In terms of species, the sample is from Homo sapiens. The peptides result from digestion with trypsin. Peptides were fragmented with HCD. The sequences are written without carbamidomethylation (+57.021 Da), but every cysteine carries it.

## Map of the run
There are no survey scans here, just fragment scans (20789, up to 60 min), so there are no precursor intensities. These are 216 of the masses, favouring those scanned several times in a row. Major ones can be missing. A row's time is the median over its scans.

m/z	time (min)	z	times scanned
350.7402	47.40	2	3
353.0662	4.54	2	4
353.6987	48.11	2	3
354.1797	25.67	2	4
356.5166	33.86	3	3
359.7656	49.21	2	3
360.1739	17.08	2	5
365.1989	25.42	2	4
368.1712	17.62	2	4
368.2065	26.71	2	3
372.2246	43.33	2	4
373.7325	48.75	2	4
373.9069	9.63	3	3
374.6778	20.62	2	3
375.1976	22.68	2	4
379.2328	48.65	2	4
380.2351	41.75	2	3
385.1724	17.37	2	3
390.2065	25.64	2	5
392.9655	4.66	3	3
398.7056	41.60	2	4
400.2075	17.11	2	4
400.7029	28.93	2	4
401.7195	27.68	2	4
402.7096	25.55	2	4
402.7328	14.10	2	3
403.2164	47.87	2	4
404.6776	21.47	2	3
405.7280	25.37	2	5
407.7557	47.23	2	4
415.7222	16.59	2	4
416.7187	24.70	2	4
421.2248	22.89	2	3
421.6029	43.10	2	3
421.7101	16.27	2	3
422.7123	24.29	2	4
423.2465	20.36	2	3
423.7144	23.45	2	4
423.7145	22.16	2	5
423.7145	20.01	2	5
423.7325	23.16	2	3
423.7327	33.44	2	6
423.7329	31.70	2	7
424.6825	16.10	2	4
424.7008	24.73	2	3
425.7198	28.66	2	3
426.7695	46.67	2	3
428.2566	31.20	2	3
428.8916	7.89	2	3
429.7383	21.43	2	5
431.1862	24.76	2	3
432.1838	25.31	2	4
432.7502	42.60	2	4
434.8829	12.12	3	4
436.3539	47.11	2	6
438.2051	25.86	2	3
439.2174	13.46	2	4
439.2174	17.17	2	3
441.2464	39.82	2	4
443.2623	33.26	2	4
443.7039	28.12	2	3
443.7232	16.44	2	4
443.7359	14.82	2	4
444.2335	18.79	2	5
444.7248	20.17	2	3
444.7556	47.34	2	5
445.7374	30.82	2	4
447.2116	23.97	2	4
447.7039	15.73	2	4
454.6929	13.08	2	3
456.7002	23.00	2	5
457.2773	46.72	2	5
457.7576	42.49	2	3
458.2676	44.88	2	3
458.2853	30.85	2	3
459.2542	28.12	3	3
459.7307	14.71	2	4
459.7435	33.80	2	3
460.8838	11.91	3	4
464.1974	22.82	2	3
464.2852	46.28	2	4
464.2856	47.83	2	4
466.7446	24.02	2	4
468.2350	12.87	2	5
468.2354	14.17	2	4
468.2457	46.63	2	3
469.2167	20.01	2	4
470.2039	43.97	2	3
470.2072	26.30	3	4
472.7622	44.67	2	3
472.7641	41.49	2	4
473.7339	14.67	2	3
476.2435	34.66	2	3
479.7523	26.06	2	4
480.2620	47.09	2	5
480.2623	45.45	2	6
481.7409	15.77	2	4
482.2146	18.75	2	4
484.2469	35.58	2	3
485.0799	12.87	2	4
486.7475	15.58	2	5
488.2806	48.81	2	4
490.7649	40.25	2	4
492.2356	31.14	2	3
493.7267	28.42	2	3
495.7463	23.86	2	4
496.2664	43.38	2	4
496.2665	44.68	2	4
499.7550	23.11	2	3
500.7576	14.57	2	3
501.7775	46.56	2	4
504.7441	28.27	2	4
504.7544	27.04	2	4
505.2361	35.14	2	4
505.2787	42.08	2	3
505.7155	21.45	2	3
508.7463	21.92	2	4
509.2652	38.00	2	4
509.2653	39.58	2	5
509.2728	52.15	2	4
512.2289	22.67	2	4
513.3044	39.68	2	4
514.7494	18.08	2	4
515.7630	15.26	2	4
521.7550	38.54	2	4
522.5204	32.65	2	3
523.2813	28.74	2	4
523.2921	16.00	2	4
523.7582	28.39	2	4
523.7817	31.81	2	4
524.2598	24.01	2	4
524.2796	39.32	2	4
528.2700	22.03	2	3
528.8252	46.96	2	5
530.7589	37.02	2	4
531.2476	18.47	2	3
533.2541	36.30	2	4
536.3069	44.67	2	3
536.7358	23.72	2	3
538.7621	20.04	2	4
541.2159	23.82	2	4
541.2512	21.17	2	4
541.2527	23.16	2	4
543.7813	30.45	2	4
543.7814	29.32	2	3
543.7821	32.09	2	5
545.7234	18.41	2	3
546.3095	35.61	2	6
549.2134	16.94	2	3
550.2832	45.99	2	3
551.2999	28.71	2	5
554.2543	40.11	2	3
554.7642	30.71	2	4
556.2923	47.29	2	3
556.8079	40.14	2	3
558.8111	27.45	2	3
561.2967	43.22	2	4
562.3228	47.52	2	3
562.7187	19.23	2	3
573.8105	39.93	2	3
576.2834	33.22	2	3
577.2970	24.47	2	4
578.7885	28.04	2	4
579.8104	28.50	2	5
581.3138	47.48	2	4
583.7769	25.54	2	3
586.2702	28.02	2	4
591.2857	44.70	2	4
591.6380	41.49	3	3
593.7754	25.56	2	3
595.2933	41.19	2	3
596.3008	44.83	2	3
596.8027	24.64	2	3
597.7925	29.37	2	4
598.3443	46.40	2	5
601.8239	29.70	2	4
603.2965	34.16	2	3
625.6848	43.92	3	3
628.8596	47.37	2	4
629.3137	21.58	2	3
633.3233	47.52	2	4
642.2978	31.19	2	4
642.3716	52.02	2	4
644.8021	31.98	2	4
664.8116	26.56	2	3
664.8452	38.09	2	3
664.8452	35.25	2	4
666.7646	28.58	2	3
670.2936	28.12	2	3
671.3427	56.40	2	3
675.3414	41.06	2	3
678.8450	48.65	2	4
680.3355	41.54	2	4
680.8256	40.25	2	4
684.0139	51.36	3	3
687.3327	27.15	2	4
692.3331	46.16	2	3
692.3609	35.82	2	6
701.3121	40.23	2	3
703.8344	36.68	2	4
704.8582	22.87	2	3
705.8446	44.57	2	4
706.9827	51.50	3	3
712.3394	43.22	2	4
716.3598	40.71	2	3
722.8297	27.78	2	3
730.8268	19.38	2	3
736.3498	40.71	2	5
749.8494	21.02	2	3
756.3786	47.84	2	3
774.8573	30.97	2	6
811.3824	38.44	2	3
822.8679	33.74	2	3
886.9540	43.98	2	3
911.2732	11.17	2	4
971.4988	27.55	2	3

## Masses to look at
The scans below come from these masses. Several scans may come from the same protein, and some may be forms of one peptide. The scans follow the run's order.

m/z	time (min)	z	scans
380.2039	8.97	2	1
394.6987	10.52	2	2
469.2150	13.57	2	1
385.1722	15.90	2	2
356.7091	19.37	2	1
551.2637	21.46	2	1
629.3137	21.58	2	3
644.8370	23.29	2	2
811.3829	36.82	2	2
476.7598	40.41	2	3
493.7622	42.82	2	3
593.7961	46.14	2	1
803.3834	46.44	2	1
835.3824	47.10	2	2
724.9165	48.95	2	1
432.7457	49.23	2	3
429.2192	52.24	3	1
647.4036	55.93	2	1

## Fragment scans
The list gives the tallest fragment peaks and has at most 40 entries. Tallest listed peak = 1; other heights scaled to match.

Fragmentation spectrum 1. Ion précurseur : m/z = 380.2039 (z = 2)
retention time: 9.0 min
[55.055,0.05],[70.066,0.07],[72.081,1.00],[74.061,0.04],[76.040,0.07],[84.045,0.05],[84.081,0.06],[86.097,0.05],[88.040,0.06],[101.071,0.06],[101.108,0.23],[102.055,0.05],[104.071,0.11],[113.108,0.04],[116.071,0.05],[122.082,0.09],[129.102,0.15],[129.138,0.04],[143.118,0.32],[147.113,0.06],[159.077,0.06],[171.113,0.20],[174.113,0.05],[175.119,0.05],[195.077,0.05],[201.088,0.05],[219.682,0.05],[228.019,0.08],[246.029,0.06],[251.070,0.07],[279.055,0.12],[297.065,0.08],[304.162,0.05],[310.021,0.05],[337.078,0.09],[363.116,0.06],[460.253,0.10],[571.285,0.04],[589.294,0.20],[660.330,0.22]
Peaks accounted for: 147.113 = y1 +K; 460.253 = y4 +ANQ; 589.294 = y5 +E; 660.330 = y6 +A; 171.113 = b2 +VA; 129.102 = y1-H2O; 571.285 = y5-H2O; 143.118 = a2; 201.088 = internal AE; 72.081 = V immonium; 84.045 = E-H2O immonium; 84.081 = K-NH3 immonium; 101.071 = Q immonium; 101.108 = K immonium; 102.055 = E immonium
Sequence: VAEANQK - secure

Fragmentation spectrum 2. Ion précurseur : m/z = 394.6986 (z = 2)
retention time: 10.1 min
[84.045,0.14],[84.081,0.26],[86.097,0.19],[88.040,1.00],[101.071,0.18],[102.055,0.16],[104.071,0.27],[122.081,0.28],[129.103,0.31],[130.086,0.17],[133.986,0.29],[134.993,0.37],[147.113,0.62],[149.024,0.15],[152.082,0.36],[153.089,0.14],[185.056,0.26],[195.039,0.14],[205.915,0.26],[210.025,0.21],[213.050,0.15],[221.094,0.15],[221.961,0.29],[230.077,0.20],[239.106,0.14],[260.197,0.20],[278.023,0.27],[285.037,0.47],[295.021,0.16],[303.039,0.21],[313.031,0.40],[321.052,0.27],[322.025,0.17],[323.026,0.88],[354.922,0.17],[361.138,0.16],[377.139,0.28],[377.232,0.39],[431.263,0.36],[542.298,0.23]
Peaks accounted for: 147.113 = y1 +K; 260.197 = y2 +L; 431.263 = y4 +GN; 230.077 = b2 +DN; 129.103 = y1-H2O; 130.086 = y1-NH3; 542.298 = y5-NH3; 213.050 = b2-NH3; 88.040 = a1; 84.045 = Q-NH3 immonium; 84.081 = K-NH3 immonium; 86.097 = L/I immonium; 101.071 = Q immonium
Sequence: DNQGNLK - secure

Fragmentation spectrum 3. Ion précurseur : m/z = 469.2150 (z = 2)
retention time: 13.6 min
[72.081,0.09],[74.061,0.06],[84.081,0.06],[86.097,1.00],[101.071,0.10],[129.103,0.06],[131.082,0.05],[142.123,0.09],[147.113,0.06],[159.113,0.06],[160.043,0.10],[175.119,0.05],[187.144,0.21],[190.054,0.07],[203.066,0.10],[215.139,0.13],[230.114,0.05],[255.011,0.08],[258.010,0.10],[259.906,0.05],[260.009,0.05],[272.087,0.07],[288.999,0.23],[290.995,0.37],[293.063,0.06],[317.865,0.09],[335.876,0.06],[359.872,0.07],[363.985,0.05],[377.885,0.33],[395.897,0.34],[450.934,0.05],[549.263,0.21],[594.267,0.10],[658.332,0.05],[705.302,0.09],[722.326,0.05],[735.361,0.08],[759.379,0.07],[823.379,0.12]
Peaks accounted for: 175.119 = y1 +R; 549.263 = y5; 735.361 = y7 +SV; 203.066 = b2 +SD; 272.087 = b3-H2O; 72.081 = V immonium
Sequence: SDSVSASER - probable

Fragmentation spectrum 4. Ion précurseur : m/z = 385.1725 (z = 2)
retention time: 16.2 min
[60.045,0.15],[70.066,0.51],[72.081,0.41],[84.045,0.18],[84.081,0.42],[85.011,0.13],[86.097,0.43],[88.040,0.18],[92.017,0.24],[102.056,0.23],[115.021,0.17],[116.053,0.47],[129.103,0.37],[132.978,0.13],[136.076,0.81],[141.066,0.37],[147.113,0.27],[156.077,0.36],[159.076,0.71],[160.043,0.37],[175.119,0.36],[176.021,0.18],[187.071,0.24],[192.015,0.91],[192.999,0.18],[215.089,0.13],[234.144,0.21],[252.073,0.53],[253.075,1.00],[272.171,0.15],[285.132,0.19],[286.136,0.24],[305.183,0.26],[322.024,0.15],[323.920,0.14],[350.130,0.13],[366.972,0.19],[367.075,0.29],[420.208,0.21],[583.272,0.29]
Peaks accounted for: 147.113 = y1 +K; 234.144 = y2 +S; 305.183 = y3 +A; 420.208 = y4 +D; 583.272 = y5 +Y; 187.071 = b2 +GE; 129.103 = y1-H2O; 159.076 = a2; 60.045 = S immonium; 84.045 = E-H2O immonium; 84.081 = K-NH3 immonium; 88.040 = D immonium; 102.056 = E immonium; 136.076 = Y immonium
Sequence: GEYDASK - secure

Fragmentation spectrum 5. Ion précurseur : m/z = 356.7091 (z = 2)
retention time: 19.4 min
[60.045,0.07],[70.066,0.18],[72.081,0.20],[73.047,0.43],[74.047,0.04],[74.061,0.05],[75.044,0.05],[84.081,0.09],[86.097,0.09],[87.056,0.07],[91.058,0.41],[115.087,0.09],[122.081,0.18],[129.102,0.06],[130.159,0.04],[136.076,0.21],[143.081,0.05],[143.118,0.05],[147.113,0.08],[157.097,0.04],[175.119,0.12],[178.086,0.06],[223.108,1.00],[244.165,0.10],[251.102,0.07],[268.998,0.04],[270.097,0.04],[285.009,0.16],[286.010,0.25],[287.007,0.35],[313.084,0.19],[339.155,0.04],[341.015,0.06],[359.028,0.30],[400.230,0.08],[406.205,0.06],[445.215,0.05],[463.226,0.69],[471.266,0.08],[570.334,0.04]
Peaks accounted for: 175.119 = y1 +R; 400.230 = y3 +PQ; 471.266 = y4 +A; 570.334 = y5 +V; 143.081 = b2 +AA; 115.087 = a2; 70.066 = P immonium; 72.081 = V immonium
Sequence: AAVAPQR - probable

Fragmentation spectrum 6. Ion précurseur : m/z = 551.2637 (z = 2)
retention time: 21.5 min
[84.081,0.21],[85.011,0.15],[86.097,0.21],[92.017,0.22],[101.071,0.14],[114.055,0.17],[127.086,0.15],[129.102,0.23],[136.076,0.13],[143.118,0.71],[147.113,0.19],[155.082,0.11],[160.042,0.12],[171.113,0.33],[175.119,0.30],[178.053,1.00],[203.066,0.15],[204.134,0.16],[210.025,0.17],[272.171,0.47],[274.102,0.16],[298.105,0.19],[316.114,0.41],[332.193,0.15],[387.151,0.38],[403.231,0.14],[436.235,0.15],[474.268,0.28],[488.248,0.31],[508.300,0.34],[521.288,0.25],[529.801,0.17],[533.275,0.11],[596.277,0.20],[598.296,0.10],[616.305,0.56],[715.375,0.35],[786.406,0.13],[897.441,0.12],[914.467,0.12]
Peaks accounted for: 175.119 = y1 +R; 272.171 = y2 +P; 488.248 = y4 +SE; 616.305 = y5 +Q; 715.375 = y6 +V; 786.406 = y7 +A; 114.055 = b1 +[+42.0106]-A; 316.114 = b3 +SD; 387.151 = b4 +A; 598.296 = y5-H2O; 298.105 = b3-H2O; 274.102 = internal SDA; 101.071 = Q immonium
Sequence: [+42.0106]-ASDAVQSEPR - secure

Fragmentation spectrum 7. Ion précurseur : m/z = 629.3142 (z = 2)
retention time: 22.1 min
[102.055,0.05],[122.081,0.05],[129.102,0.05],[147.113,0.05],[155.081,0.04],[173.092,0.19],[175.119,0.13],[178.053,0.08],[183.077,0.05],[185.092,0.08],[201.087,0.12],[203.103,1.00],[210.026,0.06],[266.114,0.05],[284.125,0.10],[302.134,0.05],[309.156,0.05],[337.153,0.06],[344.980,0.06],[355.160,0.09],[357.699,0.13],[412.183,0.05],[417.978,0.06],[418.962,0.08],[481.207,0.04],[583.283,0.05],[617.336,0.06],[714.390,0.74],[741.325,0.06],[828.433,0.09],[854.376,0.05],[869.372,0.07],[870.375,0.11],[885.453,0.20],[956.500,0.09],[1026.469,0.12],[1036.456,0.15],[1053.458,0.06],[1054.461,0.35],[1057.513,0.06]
Peaks accounted for: 175.119 = y1 +R; 617.336 = y6; 714.390 = y7 +P; 357.699 = y7++; 828.433 = y8 +N; 885.453 = y9 +G; 956.500 = y10 +A; 201.087 = b2 +EA; 302.134 = b3 +T; 183.077 = b2-H2O; 284.125 = b3-H2O; 355.160 = b4-H2O; 412.183 = b5-H2O; 102.055 = a1; 173.092 = a2; 155.081 = internal PG
Sequence: EATAGNPGGQTVR - secure

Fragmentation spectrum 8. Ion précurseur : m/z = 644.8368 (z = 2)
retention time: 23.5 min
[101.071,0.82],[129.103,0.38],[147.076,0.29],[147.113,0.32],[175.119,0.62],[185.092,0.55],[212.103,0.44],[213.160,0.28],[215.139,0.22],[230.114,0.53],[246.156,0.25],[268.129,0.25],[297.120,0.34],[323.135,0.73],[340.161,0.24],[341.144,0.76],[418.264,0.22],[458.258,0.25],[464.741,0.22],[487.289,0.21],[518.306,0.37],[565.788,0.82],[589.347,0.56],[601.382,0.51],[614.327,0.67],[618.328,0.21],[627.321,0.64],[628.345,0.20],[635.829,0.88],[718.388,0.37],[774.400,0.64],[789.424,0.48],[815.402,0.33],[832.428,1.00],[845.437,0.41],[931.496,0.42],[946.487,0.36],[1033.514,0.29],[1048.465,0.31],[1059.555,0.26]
Peaks accounted for: 175.119 = y1 +R; 246.156 = y2 +A; 518.306 = y4 +TK[+43.0058]; 589.347 = y5 +A; 718.388 = y6 +E; 832.428 = y7 +N; 931.496 = y8 +V; 1059.555 = y9 +Q; 230.114 = b2 +QT; 815.402 = y7-NH3; 212.103 = b2-H2O; 340.161 = b3-H2O; 341.144 = b3-NH3; 101.071 = a1; 635.829 = p-H2O++
Sequence: QTQVNEATK[+43.0058]AR - probable

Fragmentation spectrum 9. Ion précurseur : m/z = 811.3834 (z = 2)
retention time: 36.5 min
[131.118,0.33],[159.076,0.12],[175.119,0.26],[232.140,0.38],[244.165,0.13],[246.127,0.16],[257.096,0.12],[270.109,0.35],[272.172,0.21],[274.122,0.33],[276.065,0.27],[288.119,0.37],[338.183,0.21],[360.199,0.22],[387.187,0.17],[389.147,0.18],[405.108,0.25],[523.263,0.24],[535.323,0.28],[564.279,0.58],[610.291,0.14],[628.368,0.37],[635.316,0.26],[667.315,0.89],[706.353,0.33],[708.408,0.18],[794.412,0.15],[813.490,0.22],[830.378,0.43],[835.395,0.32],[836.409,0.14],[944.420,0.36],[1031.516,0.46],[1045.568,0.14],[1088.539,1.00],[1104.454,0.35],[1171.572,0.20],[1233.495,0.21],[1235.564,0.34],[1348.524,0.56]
Peaks accounted for: 175.119 = y1 +R; 338.183 = y2 +Y; 564.279 = y4 +PE; 635.316 = y5 +A; 706.353 = y6 +A; 835.395 = y7 +E; 1031.516 = y9 +PV; 1088.539 = y10 +G; 1235.564 = y11 +M[+15.9949]; 159.076 = b2 +AS; 288.119 = b3 +E; 387.187 = b4 +V; 1171.572 = y11-CH4SO; 270.109 = b3-H2O
Sequence: ASEVM[+15.9949]GPVEAAPEYR - secure
Apparently also in the isolation window: ICDECNYGSYQGR [z=2] - 232.140 = y2; 274.122 = b2; 360.199 = y3; 389.147 = b3; 523.263 = y4; 610.291 = y5; 667.315 = y6; 830.378 = y7; 944.420 = y8; 1104.454 = y9; 1233.495 = y10; 1348.524 = y11

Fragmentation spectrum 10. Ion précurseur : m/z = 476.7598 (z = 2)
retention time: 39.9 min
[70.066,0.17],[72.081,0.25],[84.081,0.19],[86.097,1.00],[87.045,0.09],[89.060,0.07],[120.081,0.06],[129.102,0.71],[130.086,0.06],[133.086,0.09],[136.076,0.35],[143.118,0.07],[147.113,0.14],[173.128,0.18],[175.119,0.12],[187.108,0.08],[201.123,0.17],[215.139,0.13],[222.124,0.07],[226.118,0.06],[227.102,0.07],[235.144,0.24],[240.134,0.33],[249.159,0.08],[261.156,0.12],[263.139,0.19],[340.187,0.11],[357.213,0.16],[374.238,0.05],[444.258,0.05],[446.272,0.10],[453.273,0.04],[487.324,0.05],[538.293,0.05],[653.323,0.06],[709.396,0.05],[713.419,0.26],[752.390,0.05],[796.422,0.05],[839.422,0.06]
Peaks accounted for: 147.113 = y1 +K; 709.396 = y6; 129.102 = y1-H2O; 130.086 = y1-NH3; 201.123 = y2-NH3; 226.118 = b2-H2O; 227.102 = b2-NH3; 84.081 = K-NH3 immonium; 136.076 = Y immonium
Sequence: KDAEKYAK - probable

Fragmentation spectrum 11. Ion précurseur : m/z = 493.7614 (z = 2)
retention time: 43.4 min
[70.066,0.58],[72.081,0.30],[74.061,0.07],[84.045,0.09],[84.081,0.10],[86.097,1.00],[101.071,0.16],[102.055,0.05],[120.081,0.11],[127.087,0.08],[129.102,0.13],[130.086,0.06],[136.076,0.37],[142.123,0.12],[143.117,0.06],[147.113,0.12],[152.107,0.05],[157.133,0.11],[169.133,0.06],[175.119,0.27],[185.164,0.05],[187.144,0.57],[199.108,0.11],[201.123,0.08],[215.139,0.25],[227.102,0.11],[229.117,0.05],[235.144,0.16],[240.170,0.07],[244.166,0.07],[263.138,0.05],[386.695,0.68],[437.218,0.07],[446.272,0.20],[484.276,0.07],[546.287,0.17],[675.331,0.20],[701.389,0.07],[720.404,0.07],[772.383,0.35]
Peaks accounted for: 175.119 = y1 +R; 546.287 = y4 +EIE; 675.331 = y5 +E; 772.383 = y6 +P; 386.695 = y6++; 437.218 = y7++ +T; 215.139 = b2 +LT; 187.144 = a2; 199.108 = internal TP; 227.102 = internal PE; 70.066 = P immonium; 74.061 = T immonium; 84.045 = E-H2O immonium; 86.097 = L/I immonium; 102.055 = E immonium
Sequence: LTPEEIER - secure

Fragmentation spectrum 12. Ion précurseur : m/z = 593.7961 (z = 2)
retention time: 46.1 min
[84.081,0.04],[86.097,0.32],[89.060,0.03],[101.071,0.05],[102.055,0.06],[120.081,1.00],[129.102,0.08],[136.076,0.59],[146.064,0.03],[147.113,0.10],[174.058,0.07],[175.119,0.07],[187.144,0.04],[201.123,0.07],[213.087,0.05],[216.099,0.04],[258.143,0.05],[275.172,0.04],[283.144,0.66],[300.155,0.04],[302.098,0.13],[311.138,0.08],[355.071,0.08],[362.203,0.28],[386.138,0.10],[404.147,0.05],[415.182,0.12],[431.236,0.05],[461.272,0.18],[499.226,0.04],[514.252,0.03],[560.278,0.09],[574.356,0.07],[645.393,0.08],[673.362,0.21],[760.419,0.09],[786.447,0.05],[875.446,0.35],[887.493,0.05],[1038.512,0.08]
Peaks accounted for: 147.113 = y1 +K; 275.172 = y2 +Q; 362.203 = y3 +S; 461.272 = y4 +V; 574.356 = y5 +I; 645.393 = y6 +A; 760.419 = y7 +D; 875.446 = y8 +D; 1038.512 = y9 +Y; 311.138 = b2 +FY; 129.102 = y1-H2O; 258.143 = y2-NH3; 283.144 = a2; 216.099 = internal SQ; 300.155 = internal DAI; 302.098 = internal DDA; 415.182 = internal DDAI; 84.081 = K-NH3 immonium; 86.097 = L/I immonium; 101.071 = Q immonium; 120.081 = F immonium; 136.076 = Y immonium
Sequence: FYDDAIVSQK at M+1 - probable

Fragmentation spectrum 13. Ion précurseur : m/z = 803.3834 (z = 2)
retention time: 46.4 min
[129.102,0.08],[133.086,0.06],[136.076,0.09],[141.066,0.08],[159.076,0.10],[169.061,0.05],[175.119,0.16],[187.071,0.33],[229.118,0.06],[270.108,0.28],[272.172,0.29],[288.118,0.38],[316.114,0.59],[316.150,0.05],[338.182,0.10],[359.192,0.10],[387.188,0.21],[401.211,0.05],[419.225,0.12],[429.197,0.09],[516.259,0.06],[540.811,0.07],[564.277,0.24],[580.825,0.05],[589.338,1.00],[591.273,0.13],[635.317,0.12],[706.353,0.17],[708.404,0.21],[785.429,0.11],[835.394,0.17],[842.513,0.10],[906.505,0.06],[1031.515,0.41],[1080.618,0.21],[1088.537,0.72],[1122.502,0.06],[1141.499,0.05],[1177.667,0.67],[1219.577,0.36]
Against scan 9, the neutral mass is about 16.00 Da lighter. The peaks in common include that scan's y1, y2, y4, y5, y6, y7, y9 and y10. Shifted by that mass: that scan's y11 to 1219.577.
Peaks accounted for: 175.119 = y1 +R; 338.182 = y2 +Y; 564.277 = y4 +PE; 635.317 = y5 +A; 706.353 = y6 +A; 835.394 = y7 +E; 1031.515 = y9 +PV; 516.259 = y9++; 1088.537 = y10 +G; 1219.577 = y11 +M; 159.076 = b2 +AS; 288.118 = b3 +E; 387.188 = b4 +V; 141.066 = b2-H2O; 270.108 = b3-H2O; 359.192 = a4; 229.118 = internal EV; 316.150 = internal SEV; 136.076 = Y immonium
Sequence: ASEVMGPVEAAPEYR - secure

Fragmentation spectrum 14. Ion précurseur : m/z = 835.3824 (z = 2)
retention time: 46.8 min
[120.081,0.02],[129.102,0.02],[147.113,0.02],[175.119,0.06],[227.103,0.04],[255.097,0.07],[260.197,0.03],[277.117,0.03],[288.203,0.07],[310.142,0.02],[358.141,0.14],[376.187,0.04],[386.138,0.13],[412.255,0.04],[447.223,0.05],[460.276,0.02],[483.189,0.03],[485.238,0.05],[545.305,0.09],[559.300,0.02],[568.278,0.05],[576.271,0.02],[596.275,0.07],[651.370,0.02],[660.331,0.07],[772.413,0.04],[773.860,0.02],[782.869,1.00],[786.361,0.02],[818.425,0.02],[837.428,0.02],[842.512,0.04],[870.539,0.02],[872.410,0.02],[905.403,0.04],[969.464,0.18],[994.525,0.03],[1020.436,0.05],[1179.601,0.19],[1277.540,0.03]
Peaks accounted for: none
Sequence: not identified

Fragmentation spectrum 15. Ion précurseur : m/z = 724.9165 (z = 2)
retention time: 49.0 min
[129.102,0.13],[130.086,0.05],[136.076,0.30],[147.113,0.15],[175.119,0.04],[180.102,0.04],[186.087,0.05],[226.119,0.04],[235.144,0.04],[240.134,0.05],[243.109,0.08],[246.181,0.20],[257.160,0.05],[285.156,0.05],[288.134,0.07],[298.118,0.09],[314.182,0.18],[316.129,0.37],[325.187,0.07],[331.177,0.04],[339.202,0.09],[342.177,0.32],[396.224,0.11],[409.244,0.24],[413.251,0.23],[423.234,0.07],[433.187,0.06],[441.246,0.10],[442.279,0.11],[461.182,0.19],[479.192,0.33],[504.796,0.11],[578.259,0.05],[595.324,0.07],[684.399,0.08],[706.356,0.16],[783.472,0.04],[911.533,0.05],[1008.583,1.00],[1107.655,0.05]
Peaks accounted for: 175.119 = y1 +R; 442.279 = y4 +PVA; 684.399 = y6 +LE; 783.472 = y7 +V; 911.533 = y9 +GA; 1008.583 = y10 +P; 504.796 = y10++; 1107.655 = y11 +V; 342.177 = b5; 441.246 = b6 +V; 595.324 = b8 +PG; 423.234 = b6-H2O; 129.102 = a2; 314.182 = a5; 413.251 = a6; 186.087 = internal GGA; 226.119 = internal PGA; 285.156 = internal VGGA; 325.187 = internal GAVP
Sequence: GVGGAVPGAVLEPVAR - secure

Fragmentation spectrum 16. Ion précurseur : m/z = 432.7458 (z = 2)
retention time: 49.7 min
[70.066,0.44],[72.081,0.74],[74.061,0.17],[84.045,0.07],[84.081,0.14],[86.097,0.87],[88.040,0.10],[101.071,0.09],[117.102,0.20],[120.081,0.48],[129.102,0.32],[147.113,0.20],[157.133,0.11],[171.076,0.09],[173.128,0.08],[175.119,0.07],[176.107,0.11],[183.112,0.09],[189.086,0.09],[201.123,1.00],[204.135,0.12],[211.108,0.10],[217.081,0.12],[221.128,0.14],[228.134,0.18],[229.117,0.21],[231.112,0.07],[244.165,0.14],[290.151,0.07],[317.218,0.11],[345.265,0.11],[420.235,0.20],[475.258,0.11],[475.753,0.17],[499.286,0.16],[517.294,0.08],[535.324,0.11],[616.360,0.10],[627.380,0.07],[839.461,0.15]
Peaks accounted for: 147.113 = y1 +K; 535.324 = y5; 217.081 = b2 +TD; 129.102 = y1-H2O; 74.061 = a1; 189.086 = a2; 290.151 = internal AAF; 72.081 = V immonium; 84.081 = K-NH3 immonium; 86.097 = L/I immonium; 88.040 = D immonium; 120.081 = F immonium
Sequence: TDIAAFVK - probable

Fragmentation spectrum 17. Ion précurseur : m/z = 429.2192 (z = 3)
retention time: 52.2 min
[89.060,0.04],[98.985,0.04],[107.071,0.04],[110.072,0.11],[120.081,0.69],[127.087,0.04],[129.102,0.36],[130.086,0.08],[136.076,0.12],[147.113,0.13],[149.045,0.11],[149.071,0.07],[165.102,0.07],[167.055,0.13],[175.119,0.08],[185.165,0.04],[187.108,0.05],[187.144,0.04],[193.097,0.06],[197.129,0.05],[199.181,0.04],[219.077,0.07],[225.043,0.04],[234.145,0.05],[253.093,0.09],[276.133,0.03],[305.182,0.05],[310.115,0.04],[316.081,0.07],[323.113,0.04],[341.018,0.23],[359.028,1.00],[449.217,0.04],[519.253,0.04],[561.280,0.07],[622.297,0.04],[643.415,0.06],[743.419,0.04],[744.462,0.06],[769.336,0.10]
Against scan 4, the neutral mass is about 516.31 Da heavier. Recurring here: scan 4's y1, y2 and y3.
Peaks accounted for: 147.113 = y1 +K; 234.145 = y2 +S; 305.182 = y3 +A; 769.336 = y7; 449.217 = y8++ +K; 276.133 = b2 +FQ; 129.102 = y1-H2O; 130.086 = y1-NH3; 561.280 = y10-NH3++; 120.081 = F immonium; 136.076 = Y immonium
Sequence: FQLKGEYDASK - secure

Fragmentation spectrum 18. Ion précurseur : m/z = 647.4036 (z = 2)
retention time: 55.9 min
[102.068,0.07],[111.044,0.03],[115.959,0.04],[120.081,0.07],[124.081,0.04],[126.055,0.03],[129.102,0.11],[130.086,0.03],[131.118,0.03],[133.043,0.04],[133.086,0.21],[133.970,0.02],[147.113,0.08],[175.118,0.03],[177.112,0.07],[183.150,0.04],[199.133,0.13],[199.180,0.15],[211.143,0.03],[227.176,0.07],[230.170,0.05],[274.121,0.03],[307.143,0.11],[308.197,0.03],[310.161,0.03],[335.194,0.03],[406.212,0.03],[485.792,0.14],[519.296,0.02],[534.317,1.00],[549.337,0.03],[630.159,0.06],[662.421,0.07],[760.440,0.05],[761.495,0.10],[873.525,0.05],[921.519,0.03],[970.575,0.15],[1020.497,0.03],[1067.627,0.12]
Peaks accounted for: 147.113 = y1 +K; 307.143 = y2 +C; 406.212 = y3 +V; 519.296 = y4 +I; 760.440 = y6 +LQ; 873.525 = y7 +L; 970.575 = y8 +P; 485.792 = y8++; 1067.627 = y9 +P; 534.317 = y9++; 227.176 = b2 +LL; 129.102 = y1-H2O; 130.086 = y1-NH3; 199.180 = a2; 183.150 = internal LP-CO; 211.143 = internal LP; 308.197 = internal LPP; 549.337 = internal PPLLQ; 662.421 = internal PPLLQI; 133.043 = C(cam) immonium
Sequence: LLPPLLQIVCK - secure

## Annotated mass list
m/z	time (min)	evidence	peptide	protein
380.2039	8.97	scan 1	VAEANQK	PRPF31
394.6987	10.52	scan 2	DNQGNLK	HTATSF1
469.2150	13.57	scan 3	SDSVSASER	HTATSF1
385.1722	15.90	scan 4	GEYDASK	HTATSF1
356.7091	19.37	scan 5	AAVAPQR	RBM42
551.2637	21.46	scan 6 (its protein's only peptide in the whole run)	[+42.0106]-ASDAVQSEPR	PKN1 (rests on one peptide)
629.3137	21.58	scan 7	EATAGNPGGQTVR	CAD
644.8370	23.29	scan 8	QTQVNEATK[+43.0058]AR	PRPF31
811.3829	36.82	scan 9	ASEVM[+15.9949]GPVEAAPEYR	PRPF31
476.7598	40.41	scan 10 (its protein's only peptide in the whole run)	KDAEKYAK	TRAP1 (rests on one peptide)
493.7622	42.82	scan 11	LTPEEIER	HSPA5 (or a close relative)
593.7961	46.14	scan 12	FYDDAIVSQK at M+1	SNRNP200
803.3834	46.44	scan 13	ASEVMGPVEAAPEYR	PRPF31
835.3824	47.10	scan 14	unassigned	-
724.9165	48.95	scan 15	GVGGAVPGAVLEPVAR	PKP3
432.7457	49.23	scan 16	TDIAAFVK	MAP2K3
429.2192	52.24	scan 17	FQLKGEYDASK	HTATSF1
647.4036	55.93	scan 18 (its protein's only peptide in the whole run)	LLPPLLQIVCK	IPO4 (rests on one peptide)

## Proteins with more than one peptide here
- Scans 1, 8, 9 and 13: 3 peptides of U4/U6 small nuclear ribonucleoprotein Prp31 (PRPF31, Q8WWY3). These scans cover residues 77-91, 409-419 and 472-478 of its 499 residues.
- Scans 2, 3, 4 and 17: 4 peptides of 17S U2 SnRNP complex component HTATSF1 (HTATSF1, O43719). These scans cover residues 175-181, 218-228 and 385-393 of its 755 residues.